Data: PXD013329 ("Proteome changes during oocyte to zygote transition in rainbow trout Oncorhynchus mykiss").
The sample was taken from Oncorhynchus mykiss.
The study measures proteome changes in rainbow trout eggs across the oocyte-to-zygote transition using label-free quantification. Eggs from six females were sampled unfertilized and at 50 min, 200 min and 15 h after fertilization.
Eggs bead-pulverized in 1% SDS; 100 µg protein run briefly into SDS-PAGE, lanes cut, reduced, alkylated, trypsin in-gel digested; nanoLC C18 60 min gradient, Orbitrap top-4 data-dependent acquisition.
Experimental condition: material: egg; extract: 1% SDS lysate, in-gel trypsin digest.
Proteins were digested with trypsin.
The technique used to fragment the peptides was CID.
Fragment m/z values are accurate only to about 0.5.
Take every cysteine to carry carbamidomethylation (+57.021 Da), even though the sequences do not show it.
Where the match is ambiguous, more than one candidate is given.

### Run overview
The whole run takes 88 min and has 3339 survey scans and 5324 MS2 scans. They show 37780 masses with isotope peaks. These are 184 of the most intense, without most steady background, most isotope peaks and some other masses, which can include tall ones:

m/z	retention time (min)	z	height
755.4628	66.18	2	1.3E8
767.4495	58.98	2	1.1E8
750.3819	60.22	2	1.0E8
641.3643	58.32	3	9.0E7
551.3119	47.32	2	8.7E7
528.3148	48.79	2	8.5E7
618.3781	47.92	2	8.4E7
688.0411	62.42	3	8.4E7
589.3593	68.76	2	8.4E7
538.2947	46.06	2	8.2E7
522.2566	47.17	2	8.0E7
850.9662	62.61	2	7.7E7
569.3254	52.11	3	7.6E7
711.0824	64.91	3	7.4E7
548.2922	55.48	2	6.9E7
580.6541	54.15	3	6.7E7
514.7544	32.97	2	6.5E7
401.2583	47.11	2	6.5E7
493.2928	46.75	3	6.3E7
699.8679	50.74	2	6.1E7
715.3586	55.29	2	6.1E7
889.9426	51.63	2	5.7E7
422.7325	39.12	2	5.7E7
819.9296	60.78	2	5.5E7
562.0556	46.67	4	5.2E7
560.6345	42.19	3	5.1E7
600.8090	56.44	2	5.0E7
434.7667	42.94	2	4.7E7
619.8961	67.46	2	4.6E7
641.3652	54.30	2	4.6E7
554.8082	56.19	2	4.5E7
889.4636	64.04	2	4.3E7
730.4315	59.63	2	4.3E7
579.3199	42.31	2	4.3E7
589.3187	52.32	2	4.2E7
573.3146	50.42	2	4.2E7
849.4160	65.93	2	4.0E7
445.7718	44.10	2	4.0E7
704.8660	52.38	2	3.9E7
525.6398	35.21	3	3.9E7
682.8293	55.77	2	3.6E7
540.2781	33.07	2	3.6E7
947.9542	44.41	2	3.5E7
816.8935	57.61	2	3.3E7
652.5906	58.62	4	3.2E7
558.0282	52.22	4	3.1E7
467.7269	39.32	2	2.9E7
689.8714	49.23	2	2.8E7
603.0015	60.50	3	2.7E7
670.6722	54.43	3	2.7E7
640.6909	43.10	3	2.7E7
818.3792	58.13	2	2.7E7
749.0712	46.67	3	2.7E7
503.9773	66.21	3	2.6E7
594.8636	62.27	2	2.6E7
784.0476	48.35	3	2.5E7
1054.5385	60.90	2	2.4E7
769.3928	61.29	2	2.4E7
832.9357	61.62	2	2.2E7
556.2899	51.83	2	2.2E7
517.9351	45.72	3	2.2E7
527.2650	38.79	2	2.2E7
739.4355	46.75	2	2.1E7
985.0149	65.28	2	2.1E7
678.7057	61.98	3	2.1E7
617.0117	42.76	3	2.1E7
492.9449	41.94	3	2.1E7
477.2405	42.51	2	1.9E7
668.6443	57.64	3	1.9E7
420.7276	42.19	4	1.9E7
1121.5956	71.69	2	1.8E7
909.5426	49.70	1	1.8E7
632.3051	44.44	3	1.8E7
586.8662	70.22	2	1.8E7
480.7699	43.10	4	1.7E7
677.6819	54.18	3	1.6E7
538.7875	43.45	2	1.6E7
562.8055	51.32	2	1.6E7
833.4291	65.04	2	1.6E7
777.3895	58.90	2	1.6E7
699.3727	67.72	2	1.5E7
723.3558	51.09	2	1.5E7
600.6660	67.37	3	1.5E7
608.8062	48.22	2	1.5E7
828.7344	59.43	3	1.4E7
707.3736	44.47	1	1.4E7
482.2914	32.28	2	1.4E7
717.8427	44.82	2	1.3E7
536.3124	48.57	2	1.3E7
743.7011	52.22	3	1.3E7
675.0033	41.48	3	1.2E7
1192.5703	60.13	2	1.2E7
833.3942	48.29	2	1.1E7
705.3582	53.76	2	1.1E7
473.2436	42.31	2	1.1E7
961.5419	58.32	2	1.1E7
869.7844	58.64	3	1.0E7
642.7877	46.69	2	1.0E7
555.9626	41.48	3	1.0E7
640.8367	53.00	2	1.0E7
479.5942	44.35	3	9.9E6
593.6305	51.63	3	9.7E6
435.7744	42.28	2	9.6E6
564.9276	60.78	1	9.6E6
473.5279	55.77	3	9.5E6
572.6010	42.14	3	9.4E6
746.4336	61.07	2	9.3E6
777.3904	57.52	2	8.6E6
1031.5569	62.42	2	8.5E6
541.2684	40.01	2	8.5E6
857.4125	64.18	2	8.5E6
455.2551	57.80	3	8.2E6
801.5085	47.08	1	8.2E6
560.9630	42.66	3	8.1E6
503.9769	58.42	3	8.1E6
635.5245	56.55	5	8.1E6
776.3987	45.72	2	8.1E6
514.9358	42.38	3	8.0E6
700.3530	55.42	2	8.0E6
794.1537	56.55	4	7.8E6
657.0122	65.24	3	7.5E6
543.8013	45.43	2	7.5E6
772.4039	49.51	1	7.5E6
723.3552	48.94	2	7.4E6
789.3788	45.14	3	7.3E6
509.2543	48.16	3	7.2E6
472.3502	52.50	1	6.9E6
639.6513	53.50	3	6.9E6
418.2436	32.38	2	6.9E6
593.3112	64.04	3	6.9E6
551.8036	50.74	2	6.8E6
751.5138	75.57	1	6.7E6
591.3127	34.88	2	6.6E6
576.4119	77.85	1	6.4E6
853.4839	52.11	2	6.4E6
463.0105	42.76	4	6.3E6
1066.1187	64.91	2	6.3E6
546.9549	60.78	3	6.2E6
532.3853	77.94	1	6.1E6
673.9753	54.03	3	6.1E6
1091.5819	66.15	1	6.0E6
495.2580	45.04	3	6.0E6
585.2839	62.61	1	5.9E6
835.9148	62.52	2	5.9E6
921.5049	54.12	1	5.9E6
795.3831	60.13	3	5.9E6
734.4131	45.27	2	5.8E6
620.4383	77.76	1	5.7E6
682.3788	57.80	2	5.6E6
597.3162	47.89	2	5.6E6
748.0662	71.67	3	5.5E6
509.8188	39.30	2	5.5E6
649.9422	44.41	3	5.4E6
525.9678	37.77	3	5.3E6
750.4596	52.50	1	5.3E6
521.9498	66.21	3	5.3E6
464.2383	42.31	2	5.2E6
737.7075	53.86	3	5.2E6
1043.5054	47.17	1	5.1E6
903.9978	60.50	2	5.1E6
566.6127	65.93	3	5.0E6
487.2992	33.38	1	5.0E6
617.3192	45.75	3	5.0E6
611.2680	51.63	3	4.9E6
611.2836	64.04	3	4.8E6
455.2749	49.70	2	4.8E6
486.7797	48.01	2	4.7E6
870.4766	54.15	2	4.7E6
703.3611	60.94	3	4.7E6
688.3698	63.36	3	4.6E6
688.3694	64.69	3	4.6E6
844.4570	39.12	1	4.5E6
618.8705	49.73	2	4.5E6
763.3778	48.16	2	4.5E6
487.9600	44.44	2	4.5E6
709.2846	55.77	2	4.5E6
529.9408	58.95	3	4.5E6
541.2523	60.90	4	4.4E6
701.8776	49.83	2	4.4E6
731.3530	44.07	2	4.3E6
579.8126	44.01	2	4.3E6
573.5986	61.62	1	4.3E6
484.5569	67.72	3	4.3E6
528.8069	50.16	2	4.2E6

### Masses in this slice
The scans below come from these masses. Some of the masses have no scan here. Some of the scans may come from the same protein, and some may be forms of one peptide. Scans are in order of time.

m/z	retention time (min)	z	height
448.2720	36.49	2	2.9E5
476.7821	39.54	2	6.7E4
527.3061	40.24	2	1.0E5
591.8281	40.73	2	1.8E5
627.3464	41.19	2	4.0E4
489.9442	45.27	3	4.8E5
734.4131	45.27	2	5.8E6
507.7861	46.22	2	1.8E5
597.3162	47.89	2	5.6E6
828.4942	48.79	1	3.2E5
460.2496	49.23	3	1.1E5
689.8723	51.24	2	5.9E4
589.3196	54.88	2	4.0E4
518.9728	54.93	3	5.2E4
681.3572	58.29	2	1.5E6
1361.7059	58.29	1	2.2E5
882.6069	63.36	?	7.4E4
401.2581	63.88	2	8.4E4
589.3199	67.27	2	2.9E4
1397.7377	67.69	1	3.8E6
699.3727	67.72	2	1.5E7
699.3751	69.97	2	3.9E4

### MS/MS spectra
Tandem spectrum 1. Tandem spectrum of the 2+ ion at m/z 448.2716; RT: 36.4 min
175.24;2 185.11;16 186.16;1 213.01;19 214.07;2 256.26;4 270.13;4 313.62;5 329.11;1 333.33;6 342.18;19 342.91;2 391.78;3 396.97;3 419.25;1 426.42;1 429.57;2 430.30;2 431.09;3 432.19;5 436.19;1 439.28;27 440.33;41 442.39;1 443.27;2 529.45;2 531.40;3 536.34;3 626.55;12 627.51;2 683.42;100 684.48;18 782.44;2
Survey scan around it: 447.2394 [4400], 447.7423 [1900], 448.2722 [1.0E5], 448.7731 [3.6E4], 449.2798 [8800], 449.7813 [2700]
Peptide candidates: {"LVGPSPAVR": "very strong"}
From: Vitellogenin (vtg1, Q92093)
Fragment assignments: 185.11 (a2), 213.01 (b2), 270.13 (b3), 313.62 (y6 2+), 333.33 (y7-H2O 2+), 342.18 (y7 2+), 391.78 (y8 2+), 439.28 (p-H2O 2+), 626.55 (y6), 627.51 (y6 isotope), 683.42 (y7), 684.48 (y7 isotope), 782.44 (y8)

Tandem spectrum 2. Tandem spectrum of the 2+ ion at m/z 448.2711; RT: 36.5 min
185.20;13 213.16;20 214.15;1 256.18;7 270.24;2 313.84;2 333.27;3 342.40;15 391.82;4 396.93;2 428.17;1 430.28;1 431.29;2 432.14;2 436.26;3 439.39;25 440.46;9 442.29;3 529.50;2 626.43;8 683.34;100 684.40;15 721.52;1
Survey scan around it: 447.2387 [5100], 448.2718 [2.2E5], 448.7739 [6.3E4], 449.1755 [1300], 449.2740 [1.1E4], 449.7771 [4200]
The same precursor as scan 1 and at about the same time. Shared peaks include scan 1's b2, b3, y6, y7, y7 2+ and y8 2+.
Peptide candidates: {"LVGPSPAVR": "very strong"}
From: Vitellogenin (vtg1, Q92093)
Fragment assignments: 185.20 (a2), 213.16 (b2), 270.24 (b3), 333.27 (y7-H2O 2+), 342.40 (y7 2+), 391.82 (y8 2+), 436.26 (b5-H2O), 439.39 (p-H2O 2+), 442.29 (y4), 626.43 (y6), 683.34 (y7), 684.40 (y7 isotope), 721.52 (b8)

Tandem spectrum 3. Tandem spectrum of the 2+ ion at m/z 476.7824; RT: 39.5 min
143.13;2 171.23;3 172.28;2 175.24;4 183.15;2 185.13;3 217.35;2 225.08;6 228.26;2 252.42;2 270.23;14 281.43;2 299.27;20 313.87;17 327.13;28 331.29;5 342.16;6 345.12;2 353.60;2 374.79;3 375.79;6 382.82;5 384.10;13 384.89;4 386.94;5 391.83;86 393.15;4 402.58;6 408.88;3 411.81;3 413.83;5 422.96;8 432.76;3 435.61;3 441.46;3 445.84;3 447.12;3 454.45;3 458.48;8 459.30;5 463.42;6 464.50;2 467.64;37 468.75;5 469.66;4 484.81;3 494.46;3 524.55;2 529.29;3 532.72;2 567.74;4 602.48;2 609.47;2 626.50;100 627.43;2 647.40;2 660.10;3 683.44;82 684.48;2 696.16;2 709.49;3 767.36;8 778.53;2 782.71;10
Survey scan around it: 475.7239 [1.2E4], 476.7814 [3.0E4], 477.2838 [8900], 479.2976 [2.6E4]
Against scan 1, the neutral mass is about 57.02 Da heavier. Shared peaks include scan 1's y6, y6 2+, y7, y8 and y8 2+. Shifted by that mass: that scan's b2 to 270.23 (b3 here), b3 to 327.13 (b4 here).
Peptide candidates: {"GLVGPSPAVR": "very strong"}
From: Vitellogenin (vtg1, Q92093)
Fragment assignments: 171.23 (b2), 175.24 (y1), 270.23 (b3), 299.27 (a4), 313.87 (y6 2+), 327.13 (b4), 391.83 (y8 2+), 467.64 (p-H2O 2+), 529.29 (y5), 609.47 (y6-NH3), 626.50 (y6), 627.43 (y6 isotope), 683.44 (y7), 684.48 (y7 isotope), 778.53 (b9), 782.71 (y8)

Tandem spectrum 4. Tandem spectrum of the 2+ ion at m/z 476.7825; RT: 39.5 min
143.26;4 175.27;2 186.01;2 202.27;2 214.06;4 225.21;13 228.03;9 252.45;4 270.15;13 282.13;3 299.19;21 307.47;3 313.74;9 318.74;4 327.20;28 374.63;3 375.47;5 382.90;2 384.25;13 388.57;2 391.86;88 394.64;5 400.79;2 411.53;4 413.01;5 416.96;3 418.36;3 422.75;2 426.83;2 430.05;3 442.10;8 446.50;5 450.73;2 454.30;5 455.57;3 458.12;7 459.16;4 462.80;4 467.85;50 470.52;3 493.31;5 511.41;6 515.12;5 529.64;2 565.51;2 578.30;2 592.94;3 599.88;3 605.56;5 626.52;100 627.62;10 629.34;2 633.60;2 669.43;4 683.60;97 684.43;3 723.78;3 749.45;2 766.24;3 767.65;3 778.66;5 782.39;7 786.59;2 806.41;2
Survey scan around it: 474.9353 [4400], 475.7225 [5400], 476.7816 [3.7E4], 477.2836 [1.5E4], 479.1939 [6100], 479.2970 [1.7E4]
Same precursor as scan 3 and at about the same time. Shared peaks include that scan's b4, b9, y1, y6, y6 2+, y7, y8 and y8 2+.
Peptide candidates: {"GLVGPSPAVR": "very strong"}
From: Vitellogenin (vtg1, Q92093)
Fragment assignments: 143.26 (a2), 175.27 (y1), 270.15 (b3), 299.19 (a4), 313.74 (y6 2+), 327.20 (b4), 391.86 (y8 2+), 467.85 (p-H2O 2+), 493.31 (b6-H2O), 626.52 (y6), 627.62 (y6 isotope), 683.60 (y7), 684.43 (y7 isotope), 778.66 (b9), 782.39 (y8)

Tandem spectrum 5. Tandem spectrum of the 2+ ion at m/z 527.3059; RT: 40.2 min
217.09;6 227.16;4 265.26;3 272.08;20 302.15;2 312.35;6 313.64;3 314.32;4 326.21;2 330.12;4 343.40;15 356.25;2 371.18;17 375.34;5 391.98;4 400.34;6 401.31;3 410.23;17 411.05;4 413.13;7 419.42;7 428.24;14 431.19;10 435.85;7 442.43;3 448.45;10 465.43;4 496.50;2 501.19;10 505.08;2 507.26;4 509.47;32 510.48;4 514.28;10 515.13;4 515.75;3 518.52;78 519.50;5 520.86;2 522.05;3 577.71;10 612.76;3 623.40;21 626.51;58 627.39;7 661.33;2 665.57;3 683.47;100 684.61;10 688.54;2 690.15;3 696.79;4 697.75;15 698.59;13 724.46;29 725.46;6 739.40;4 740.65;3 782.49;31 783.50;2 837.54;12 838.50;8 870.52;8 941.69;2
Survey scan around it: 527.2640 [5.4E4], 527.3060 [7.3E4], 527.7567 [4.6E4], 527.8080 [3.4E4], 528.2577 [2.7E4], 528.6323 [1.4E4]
Relative to scan 4, the neutral mass is about 101.05 Da heavier. Shared peaks include scan 4's y6, y7 and y8. Moved by the same mass: scan 4's b3 to 371.18 (b4 here), b4 to 428.24 (b5 here).
Peptide candidates: {"TGLVGPSPAVR": "very strong"}
From: Vitellogenin (vtg1, Q92093)
Fragment assignments: 272.08 (b3), 343.40 (a4), 371.18 (b4), 410.23 (b5-H2O), 411.05 (b5-H2O isotope), 428.24 (b5), 442.43 (y4), 448.45 (y9 2+), 507.26 (b6-H2O), 518.52 (p-H2O 2+), 626.51 (y6), 627.39 (y6 isotope), 683.47 (y7), 684.61 (y7 isotope), 782.49 (y8), 783.50 (y8 isotope)

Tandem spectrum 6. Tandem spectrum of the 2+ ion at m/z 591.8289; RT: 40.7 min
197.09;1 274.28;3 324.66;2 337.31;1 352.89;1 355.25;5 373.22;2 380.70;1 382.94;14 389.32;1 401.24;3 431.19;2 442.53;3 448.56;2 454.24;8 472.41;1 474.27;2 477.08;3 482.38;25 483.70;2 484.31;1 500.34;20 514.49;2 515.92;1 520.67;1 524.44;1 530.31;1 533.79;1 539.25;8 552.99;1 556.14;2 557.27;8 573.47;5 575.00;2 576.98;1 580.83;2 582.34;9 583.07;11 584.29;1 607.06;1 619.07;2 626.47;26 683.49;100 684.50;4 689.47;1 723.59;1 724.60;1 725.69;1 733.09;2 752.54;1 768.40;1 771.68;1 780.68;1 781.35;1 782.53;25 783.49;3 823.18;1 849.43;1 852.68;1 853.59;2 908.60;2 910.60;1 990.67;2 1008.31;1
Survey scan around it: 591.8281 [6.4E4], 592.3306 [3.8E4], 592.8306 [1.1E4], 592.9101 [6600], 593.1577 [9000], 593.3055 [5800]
Compared with scan 5, the neutral mass is about 129.05 Da heavier. Shared peaks include that scan's y4, y6, y7 and y8. Moved by the same mass: that scan's b3 to 401.24 (b4 here), b4 to 500.34 (b5 here), b5 to 557.27 (b6 here).
Peptide candidates: {"ETGLVGPSPAVR": "very strong"}
From: Vitellogenin (vtg1, Q92093)
Fragment assignments: 274.28 (y2), 373.22 (a4), 382.94 (y8-H2O 2+), 401.24 (b4), 442.53 (y4), 477.08 (y10 2+), 482.38 (b5-H2O), 500.34 (b5), 539.25 (b6-H2O), 557.27 (b6), 583.07 (p-H2O 2+), 626.47 (y6), 683.49 (y7), 684.50 (y7 isotope), 782.53 (y8), 783.49 (y8 isotope), 990.67 (b11-H2O)

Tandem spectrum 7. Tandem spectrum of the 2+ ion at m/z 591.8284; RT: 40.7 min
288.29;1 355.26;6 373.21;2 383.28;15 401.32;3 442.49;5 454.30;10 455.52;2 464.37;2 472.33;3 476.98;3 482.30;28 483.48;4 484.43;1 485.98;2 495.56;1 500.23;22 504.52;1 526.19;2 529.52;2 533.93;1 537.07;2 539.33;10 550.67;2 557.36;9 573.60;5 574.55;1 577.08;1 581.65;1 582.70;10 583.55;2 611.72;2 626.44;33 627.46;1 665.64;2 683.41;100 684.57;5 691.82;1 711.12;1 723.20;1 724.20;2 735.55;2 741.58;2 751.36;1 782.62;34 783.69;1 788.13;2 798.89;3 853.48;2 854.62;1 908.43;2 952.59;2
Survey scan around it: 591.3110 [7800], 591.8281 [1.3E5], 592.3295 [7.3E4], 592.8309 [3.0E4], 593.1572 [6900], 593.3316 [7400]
Same precursor as scan 6 and at about the same time. Recurring here: scan 6's b4, b5, b6, y4, y6, y7, y8 and y10 2+.
Peptide candidates: {"ETGLVGPSPAVR": "very strong"}
From: Vitellogenin (vtg1, Q92093)
Fragment assignments: 373.21 (a4), 383.28 (b4-H2O), 401.32 (b4), 442.49 (y4), 472.33 (a5), 476.98 (y10 2+), 482.30 (b5-H2O), 483.48 (b5-H2O isotope), 500.23 (b5), 539.33 (b6-H2O), 557.36 (b6), 582.70 (p-H2O 2+), 626.44 (y6), 627.46 (y6 isotope), 683.41 (y7), 684.57 (y7 isotope), 782.62 (y8), 783.69 (y8 isotope), 952.59 (y10)

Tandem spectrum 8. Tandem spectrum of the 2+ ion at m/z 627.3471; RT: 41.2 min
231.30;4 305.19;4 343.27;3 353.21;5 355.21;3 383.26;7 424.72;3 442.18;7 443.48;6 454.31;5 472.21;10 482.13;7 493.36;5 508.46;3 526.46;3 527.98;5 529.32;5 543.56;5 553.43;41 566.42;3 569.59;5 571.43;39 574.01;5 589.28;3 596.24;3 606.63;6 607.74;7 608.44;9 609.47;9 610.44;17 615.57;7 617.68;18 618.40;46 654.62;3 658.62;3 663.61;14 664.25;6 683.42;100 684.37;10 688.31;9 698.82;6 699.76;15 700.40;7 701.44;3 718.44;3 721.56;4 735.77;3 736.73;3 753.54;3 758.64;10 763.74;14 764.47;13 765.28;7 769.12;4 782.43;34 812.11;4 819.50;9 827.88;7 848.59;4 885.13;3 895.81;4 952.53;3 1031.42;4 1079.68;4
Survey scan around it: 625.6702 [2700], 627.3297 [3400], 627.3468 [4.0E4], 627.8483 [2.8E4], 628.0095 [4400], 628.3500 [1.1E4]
Compared with scan 6, this peptide measures about 71.04 Da heavier. Shared peaks include that scan's y4, y7 and y8. Moved by the same mass: scan 6's b4 to 472.21 (b5 here), b5 to 571.43 (b6 here).
Peptide candidates: {"AETGLVGPSPAVR": "very strong"}
From: Vitellogenin (vtg1, Q92093)
Fragment assignments: 442.18 (y4), 454.31 (b5-H2O), 472.21 (b5), 529.32 (y5), 571.43 (b6), 608.44 (y6-H2O), 610.44 (b7-H2O), 618.40 (p-H2O 2+), 683.42 (y7), 684.37 (y7 isotope), 764.47 (y8-H2O), 765.28 (y8-H2O isotope), 782.43 (y8), 1079.68 (b12)

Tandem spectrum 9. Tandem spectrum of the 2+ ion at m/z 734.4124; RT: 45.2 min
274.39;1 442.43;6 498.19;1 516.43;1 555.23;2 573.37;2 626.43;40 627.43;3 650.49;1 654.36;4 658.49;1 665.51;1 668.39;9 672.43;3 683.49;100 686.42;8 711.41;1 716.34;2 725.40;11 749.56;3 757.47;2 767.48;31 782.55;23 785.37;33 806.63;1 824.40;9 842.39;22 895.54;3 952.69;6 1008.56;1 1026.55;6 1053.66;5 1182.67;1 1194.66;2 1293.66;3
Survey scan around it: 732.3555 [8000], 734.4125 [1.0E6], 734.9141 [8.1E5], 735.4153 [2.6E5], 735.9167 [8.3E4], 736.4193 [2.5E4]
Relative to scan 8, this peptide measures about 214.13 Da heavier. The peaks in common include scan 8's y4, y7 and y8. Moved by the same mass: that scan's b5 to 686.42 (b7 here), b6 to 785.37 (b8 here), b12 to 1293.66 (b14 here).
Peptide candidates: {"ITAETGLVGPSPAVR": "very strong"}
From: Vitellogenin (vtg1, Q92093)
Fragment assignments: 442.43 (y4), 555.23 (b6-H2O), 573.37 (b6), 626.43 (y6), 668.39 (b7-H2O), 683.49 (y7), 686.42 (b7), 725.40 (p-H2O 2+), 757.47 (a8), 767.48 (b8-H2O), 782.55 (y8), 785.37 (b8), 824.40 (b9-H2O), 842.39 (b9), 895.54 (y9), 952.69 (y10), 1008.56 (b11-H2O), 1026.55 (b11), 1053.66 (y11), 1194.66 (b13), 1293.66 (b14)

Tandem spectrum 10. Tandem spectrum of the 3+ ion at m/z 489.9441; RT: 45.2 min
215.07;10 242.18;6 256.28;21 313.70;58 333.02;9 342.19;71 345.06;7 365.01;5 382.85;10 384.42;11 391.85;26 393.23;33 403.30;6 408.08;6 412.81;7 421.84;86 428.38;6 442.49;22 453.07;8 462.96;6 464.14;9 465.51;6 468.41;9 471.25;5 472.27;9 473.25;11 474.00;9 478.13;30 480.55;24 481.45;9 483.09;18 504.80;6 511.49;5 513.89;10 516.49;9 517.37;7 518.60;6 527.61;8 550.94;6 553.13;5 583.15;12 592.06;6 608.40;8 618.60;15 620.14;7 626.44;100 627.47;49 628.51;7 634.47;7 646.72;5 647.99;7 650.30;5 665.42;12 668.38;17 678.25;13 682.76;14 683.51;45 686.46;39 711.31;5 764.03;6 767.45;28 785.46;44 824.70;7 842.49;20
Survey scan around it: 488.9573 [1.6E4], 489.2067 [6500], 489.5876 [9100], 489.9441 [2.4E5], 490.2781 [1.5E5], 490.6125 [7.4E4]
The same neutral mass as scan 9, at another charge and at about the same time. The peaks in common include scan 9's b7, b8, b9, y4, y6 and y7.
Peptide candidates: {"ITAETGLVGPSPAVR": "very strong"}
From: Vitellogenin (vtg1, Q92093)
Fragment assignments: 215.07 (b2), 256.28 (y2-H2O), 313.70 (y6 2+), 342.19 (y7 2+), 382.85 (y8-H2O 2+), 384.42 (b8-H2O 2+), 391.85 (y8 2+), 393.23 (b8 2+), 412.81 (b9-H2O 2+), 421.84 (b9 2+), 442.49 (y4), 504.80 (b11-H2O 2+), 513.89 (b11 2+), 527.61 (y11 2+), 592.06 (y12 2+), 608.40 (y6-H2O), 618.60 (y13-H2O 2+), 626.44 (y6), 665.42 (y7-H2O), 668.38 (b7-H2O), 678.25 (y14 2+), 683.51 (y7), 686.46 (b7), 767.45 (b8-H2O), 785.46 (b8), 842.49 (b9)

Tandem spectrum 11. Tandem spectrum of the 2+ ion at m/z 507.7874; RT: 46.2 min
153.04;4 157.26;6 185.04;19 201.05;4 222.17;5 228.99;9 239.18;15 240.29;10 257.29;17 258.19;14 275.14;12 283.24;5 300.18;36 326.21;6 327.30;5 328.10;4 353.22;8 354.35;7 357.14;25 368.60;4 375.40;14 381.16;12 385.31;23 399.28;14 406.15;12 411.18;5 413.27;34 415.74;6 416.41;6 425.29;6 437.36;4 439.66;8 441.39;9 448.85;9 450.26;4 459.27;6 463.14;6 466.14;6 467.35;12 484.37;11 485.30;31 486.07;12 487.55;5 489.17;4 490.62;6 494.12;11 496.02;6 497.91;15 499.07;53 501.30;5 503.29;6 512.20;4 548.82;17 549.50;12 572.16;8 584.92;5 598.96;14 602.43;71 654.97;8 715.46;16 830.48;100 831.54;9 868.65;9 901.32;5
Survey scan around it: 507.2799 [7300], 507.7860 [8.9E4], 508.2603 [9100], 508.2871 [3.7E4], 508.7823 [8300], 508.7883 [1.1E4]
Peptide candidates: {"LADLVPMQK": "very strong"}
From: Vitellogenin (vtg1, Q92093)
Fragment assignments: 157.26 (a2), 185.04 (b2), 275.14 (y2), 300.18 (b3), 385.31 (a4), 406.15 (y3), 413.27 (b4), 415.74 (y7 2+), 484.37 (a5), 499.07 (p-H2O 2+), 503.29 (y4), 512.20 (b5), 602.43 (y5), 715.46 (y6), 830.48 (y7), 831.54 (y7 isotope)

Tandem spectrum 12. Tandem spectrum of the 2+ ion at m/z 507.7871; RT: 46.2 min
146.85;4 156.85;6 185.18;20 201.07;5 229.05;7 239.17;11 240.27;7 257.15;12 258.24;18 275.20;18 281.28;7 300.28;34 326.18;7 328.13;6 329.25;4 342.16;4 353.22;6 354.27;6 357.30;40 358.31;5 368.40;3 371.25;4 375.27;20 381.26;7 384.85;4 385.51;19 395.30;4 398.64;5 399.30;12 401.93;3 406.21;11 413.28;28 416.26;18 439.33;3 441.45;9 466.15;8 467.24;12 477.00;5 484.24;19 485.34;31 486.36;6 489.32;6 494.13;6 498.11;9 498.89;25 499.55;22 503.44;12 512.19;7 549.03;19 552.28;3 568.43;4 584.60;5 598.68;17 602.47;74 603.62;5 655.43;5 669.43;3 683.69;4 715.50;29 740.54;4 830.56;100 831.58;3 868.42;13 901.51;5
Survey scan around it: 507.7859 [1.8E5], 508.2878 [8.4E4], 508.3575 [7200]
The same precursor as scan 11 and at about the same time. Shared peaks include that scan's b3, b4, y2, y3, y4, y5, y6 and y7.
Peptide candidates: {"LADLVPMQK": "very strong"}
From: Vitellogenin (vtg1, Q92093)
Fragment assignments: 185.18 (b2), 257.15 (y2-H2O), 258.24 (y2-NH3), 275.20 (y2), 300.28 (b3), 395.30 (b4-H2O), 406.21 (y3), 413.28 (b4), 498.89 (p-H2O 2+), 503.44 (y4), 602.47 (y5), 603.62 (y5 isotope), 715.50 (y6), 740.54 (b7), 830.56 (y7), 831.58 (y7 isotope), 868.42 (b8), 901.51 (y8)

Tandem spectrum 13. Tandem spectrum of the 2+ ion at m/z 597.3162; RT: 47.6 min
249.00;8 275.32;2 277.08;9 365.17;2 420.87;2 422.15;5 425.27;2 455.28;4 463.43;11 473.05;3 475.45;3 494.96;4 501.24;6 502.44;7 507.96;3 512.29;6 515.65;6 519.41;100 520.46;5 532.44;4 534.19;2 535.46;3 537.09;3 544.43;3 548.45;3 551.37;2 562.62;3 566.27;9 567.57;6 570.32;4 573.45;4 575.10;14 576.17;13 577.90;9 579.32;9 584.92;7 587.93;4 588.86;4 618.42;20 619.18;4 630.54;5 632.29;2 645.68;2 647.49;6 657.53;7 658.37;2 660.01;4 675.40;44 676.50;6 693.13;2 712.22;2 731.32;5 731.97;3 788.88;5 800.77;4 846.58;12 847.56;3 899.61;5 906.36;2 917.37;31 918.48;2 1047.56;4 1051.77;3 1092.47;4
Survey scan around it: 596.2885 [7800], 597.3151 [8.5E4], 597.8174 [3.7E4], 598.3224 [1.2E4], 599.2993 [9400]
Peptide candidates: {"YLADLVPM[Oxidation]QK": "very strong"}
From: Vitellogenin (vtg1, Q92093)
Fragment assignments: 249.00 (a2), 275.32 (y2), 277.08 (b2), 422.15 (y3), 463.43 (b4), 501.24 (y4-H2O), 519.41 (y4), 520.46 (y4 isotope), 618.42 (y5), 675.40 (b6), 676.50 (b6 isotope), 731.32 (y6), 846.58 (y7), 847.56 (y7 isotope), 917.37 (y8), 918.48 (y8 isotope), 1047.56 (b9)

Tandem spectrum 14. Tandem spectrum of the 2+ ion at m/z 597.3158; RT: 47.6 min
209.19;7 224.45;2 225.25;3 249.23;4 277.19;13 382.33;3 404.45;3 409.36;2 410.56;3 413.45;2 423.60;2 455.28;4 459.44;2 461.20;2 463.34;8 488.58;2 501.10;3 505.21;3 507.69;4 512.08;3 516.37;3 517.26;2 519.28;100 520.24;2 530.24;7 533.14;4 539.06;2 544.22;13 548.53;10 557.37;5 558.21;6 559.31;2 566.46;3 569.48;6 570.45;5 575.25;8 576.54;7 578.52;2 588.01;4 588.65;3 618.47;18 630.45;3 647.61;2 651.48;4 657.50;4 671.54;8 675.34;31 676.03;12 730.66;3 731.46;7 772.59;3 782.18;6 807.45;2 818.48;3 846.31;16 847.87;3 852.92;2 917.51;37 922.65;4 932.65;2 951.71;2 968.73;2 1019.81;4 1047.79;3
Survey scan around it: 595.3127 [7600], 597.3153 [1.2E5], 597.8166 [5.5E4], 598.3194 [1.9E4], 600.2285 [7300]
The same precursor as scan 13 and at about the same time. Shared peaks include that scan's b2, b4, b6, y4, y5, y6, y7 and y8.
Peptide candidates: {"YLADLVPM[Oxidation]QK": "very strong"}
From: Vitellogenin (vtg1, Q92093)
Fragment assignments: 249.23 (a2), 277.19 (b2), 459.44 (y8 2+), 463.34 (b4), 519.28 (y4), 520.24 (y4 isotope), 558.21 (b5-H2O), 559.31 (b5-H2O isotope), 618.47 (y5), 657.50 (b6-H2O), 675.34 (b6), 731.46 (y6), 772.59 (b7), 846.31 (y7), 917.51 (y8)

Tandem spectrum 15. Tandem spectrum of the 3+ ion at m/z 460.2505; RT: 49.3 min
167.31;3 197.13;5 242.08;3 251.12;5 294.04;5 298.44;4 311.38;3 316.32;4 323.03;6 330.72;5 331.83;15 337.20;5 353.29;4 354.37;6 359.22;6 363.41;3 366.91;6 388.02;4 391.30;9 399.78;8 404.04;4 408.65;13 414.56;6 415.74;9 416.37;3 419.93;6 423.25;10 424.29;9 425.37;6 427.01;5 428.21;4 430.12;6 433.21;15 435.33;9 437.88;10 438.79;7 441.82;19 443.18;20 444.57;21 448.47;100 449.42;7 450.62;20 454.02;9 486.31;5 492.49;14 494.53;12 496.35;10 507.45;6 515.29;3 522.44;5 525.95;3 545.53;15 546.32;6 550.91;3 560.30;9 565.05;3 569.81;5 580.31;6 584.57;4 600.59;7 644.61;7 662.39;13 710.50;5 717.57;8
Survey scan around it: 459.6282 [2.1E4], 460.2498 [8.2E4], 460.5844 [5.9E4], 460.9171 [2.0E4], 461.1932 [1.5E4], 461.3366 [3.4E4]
Peptide candidates: {"QIQFTVVATSER": "very weak"}
From: Vitellogenin (vtg1, Q92093), if the peptide is right
Fragment assignments: 331.83 (y6 2+), 391.30 (y3), 435.33 (b8-H2O 2+), 444.57 (b8 2+), 492.49 (y4), 662.39 (y6), 717.57 (b6)

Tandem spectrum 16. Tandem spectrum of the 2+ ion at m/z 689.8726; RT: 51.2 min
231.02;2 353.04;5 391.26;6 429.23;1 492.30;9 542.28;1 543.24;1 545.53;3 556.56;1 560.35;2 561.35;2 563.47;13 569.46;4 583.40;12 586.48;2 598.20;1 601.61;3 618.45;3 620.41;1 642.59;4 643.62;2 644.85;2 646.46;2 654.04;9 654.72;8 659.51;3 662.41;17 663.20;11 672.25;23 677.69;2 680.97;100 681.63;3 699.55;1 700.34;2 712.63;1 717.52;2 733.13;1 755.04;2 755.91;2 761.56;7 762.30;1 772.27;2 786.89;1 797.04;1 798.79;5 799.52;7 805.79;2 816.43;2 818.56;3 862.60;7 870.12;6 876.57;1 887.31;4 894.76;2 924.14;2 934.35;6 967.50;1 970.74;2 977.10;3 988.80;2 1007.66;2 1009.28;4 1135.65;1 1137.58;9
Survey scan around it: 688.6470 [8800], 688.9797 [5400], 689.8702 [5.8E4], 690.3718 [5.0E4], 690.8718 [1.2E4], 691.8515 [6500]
Peptide candidates: {"QIQFTVVATSER": "very strong"}
From: Vitellogenin (vtg1, Q92093)
Fragment assignments: 353.04 (b3-NH3), 391.26 (y3), 492.30 (y4), 563.47 (y5), 569.46 (y10 2+), 618.45 (b5), 662.41 (y6), 680.97 (p-H2O 2+), 700.34 (b6-NH3), 717.52 (b6), 761.56 (y7), 799.52 (b7-NH3), 816.43 (b7), 862.60 (y8), 970.74 (b9-H2O), 1137.58 (y10)

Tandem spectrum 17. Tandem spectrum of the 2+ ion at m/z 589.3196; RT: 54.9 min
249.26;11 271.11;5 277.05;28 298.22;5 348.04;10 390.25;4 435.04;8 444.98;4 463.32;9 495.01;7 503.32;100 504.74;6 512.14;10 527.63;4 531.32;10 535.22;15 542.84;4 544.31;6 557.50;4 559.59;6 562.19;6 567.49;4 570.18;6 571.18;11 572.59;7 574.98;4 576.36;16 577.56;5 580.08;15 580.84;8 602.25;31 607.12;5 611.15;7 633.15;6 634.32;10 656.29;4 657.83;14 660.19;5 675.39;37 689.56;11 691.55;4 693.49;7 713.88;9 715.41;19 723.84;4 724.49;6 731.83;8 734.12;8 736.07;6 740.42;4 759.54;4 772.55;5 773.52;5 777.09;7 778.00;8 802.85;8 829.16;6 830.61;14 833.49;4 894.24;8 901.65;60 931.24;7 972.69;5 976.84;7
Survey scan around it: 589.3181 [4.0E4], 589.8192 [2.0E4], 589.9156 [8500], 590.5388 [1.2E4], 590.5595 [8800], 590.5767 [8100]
Compared with scan 14, this peptide measures about 15.99 Da lighter. Shared peaks include scan 14's b2, b4, b6 and b7. Moved by the same mass: that scan's y4 to 503.32, y5 to 602.25, y6 to 715.41, y7 to 830.61, y8 to 901.65.
Peptide candidates: {"YLADLVPMQK": "very strong"}
From: Vitellogenin (vtg1, Q92093)
Fragment assignments: 249.26 (a2), 277.05 (b2), 348.04 (b3), 463.32 (b4), 503.32 (y4), 576.36 (b5), 602.25 (y5), 675.39 (b6), 715.41 (y6), 772.55 (b7), 830.61 (y7), 901.65 (y8)

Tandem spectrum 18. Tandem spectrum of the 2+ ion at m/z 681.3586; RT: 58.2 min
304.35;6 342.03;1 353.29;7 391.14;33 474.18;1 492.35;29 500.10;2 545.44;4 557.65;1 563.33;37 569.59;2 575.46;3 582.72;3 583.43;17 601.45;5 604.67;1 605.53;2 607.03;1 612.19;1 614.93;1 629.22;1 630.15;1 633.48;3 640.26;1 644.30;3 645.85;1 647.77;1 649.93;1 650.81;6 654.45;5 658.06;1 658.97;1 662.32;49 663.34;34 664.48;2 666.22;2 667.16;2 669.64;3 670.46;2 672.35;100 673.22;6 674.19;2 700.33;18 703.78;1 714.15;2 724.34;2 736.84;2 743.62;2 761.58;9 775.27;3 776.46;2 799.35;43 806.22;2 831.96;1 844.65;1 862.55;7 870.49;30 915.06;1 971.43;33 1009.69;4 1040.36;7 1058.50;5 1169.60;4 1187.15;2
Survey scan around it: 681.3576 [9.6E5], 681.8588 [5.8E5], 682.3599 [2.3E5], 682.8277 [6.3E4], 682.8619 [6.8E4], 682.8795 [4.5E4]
Against scan 16, this peptide measures about 17.03 Da lighter. Recurring here: scan 16's y3, y4, y5, y6, y7, y8 and y10 2+. Moved by the same mass: scan 16's b5 to 601.45, b6 to 700.33, b7 to 799.35.
Peptide candidates: {"[Gln->pyro-Glu]-QIQFTVVATSER": "very strong"}
From: Vitellogenin (vtg1, Q92093)
Fragment assignments: 304.35 (y2), 353.29 (b3), 391.14 (y3), 492.35 (y4), 500.10 (b4), 545.44 (y5-H2O), 563.33 (y5), 569.59 (y10 2+), 583.43 (b5-H2O), 601.45 (b5), 644.30 (y6-H2O), 662.32 (y6), 672.35 (p-H2O 2+), 700.33 (b6), 761.58 (y7), 799.35 (b7), 862.55 (y8), 870.49 (b8), 971.43 (b9), 1009.69 (y9), 1058.50 (b10), 1169.60 (b11-H2O)

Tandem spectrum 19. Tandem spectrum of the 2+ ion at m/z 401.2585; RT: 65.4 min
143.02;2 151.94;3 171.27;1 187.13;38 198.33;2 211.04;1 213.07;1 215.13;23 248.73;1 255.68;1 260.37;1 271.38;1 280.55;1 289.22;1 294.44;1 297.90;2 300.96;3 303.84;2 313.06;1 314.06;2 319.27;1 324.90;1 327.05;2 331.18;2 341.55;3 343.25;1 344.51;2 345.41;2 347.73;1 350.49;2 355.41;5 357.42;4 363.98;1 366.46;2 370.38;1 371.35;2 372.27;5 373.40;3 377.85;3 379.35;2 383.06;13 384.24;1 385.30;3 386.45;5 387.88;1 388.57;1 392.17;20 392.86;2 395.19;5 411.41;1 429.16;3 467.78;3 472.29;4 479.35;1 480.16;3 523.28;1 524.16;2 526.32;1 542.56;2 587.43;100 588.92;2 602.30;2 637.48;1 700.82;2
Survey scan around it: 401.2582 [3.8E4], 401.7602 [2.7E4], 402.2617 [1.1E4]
Peptide candidates: {"TLDVILK": "strong"}
From: Vitellogenin (vtg1, Q92093)
Fragment assignments: 187.13 (a2), 215.13 (b2), 355.41 (y3-H2O), 392.17 (p-H2O 2+), 429.16 (b4), 472.29 (y4), 587.43 (y5)

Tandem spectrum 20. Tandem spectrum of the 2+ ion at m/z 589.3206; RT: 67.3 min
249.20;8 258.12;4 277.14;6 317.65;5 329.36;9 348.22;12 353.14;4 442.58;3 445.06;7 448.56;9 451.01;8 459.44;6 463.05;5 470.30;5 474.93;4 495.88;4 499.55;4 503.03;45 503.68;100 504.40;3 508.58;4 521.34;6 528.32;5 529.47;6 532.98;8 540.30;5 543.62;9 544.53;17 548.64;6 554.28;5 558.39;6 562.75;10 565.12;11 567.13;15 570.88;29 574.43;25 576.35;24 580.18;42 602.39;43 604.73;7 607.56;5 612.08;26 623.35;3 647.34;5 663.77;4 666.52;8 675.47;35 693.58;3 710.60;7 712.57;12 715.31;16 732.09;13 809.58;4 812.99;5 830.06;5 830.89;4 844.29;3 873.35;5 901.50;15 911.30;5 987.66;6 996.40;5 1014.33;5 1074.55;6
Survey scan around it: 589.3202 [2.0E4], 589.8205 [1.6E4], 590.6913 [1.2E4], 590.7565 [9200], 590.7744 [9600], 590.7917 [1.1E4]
Same precursor as scan 17, but 12 min later. The peaks in common include scan 17's b2, b3, b5, b6, y5, y6 and y8.
Peptide candidates: {"YLADLVPMQK": "very strong"}
From: Vitellogenin (vtg1, Q92093)
Fragment assignments: 249.20 (a2), 258.12 (y2-NH3), 277.14 (b2), 348.22 (b3), 558.39 (b5-H2O), 576.35 (b5), 580.18 (p-H2O 2+), 602.39 (y5), 675.47 (b6), 715.31 (y6), 901.50 (y8)

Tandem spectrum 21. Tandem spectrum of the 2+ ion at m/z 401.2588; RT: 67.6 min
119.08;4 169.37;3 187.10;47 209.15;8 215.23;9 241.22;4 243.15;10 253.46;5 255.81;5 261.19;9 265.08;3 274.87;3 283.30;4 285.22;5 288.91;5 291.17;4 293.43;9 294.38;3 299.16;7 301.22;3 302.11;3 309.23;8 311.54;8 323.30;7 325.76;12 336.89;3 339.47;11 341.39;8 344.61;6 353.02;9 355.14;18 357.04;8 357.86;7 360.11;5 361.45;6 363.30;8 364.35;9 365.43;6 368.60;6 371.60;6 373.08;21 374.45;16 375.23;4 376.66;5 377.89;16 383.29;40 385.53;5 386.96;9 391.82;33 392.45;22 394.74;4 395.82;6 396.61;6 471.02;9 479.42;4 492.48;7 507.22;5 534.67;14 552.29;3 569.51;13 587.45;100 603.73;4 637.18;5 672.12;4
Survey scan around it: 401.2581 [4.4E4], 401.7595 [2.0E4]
Peptide candidates: no reliable match

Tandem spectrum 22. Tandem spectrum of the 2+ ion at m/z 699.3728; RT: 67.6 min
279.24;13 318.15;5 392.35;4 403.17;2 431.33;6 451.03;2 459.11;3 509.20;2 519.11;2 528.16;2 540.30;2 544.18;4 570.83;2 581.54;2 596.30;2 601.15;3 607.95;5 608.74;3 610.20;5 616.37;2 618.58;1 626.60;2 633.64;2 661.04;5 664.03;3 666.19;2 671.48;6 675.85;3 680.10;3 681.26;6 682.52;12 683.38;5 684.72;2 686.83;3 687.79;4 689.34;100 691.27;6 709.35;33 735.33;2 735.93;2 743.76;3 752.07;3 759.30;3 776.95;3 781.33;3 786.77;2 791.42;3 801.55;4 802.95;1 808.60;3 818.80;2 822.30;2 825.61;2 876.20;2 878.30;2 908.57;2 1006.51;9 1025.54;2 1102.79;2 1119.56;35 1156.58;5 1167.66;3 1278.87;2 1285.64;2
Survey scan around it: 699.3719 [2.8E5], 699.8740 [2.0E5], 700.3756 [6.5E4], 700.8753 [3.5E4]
Peptide candidates: {"IVSEFIPGYIPY": "strong"}
From: Vitellogenin (vtg1, Q92093)
Fragment assignments: 279.24 (y2), 392.35 (y3), 671.48 (b6-H2O), 689.34 (b6), 709.35 (y6), 1006.51 (b9), 1119.56 (b10)

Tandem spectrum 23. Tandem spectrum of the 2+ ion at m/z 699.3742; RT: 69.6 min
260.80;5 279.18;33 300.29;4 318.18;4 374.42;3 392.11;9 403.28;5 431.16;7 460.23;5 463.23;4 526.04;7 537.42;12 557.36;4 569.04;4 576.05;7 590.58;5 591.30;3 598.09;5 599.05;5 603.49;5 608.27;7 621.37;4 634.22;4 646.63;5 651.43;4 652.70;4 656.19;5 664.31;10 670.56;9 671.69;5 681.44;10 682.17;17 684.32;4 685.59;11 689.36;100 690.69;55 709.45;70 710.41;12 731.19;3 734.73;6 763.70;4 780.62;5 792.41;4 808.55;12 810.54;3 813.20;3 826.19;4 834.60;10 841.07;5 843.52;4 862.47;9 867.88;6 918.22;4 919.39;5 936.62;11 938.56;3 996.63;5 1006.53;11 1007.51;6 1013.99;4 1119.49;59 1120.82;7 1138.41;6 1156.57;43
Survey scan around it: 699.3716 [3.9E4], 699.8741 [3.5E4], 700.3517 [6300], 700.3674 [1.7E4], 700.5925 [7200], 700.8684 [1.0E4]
Same precursor as scan 22, but 2 min later. The peaks in common include that scan's b6, b9, b10, y2, y3 and y6.
Peptide candidates: {"IVSEFIPGYIPY": "very strong"}
From: Vitellogenin (vtg1, Q92093)
Fragment assignments: 279.18 (y2), 300.29 (b3), 392.11 (y3), 537.42 (y4-H2O), 689.36 (b6), 690.69 (p-H2O 2+), 709.45 (y6), 710.41 (y6 isotope), 843.52 (b8), 1006.53 (b9), 1007.51 (b9 isotope), 1119.49 (b10)

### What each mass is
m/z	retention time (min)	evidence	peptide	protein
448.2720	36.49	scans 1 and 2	LVGPSPAVR	vtg1
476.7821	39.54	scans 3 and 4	GLVGPSPAVR	vtg1
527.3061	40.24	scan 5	TGLVGPSPAVR	vtg1
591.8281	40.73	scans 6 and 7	ETGLVGPSPAVR	vtg1
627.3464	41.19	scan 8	AETGLVGPSPAVR	vtg1
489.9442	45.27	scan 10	ITAETGLVGPSPAVR	vtg1
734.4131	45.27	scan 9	ITAETGLVGPSPAVR	vtg1
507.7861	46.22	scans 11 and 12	LADLVPMQK	vtg1
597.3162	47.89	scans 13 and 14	YLADLVPM[Oxidation]QK	vtg1
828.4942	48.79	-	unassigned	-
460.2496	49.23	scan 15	QIQFTVVATSER (only a guess)	vtg1, if the peptide is right
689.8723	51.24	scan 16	QIQFTVVATSER	vtg1
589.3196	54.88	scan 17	YLADLVPMQK	vtg1
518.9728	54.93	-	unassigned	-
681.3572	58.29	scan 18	[Gln->pyro-Glu]-QIQFTVVATSER	vtg1
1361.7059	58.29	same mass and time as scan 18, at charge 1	[Gln->pyro-Glu]-QIQFTVVATSER	vtg1
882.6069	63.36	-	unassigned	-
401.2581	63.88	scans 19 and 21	TLDVILK	vtg1
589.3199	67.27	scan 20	YLADLVPMQK	vtg1
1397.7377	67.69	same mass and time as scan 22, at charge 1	IVSEFIPGYIPY	vtg1
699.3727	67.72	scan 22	IVSEFIPGYIPY	vtg1
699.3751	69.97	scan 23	IVSEFIPGYIPY	vtg1

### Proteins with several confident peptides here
- Scans 1, 2, 3, 4, 5, 6, 7, 8, 9, 10, 11, 12, 13, 14, 16, 17, 18, 19, 20, 22 and 23: 11 peptides of Vitellogenin (vtg1, Q92093). These scans cover residues 1262-1276, 1297-1318 and 1325-1343 of its 1659 residues. Scan 15 may belong here too.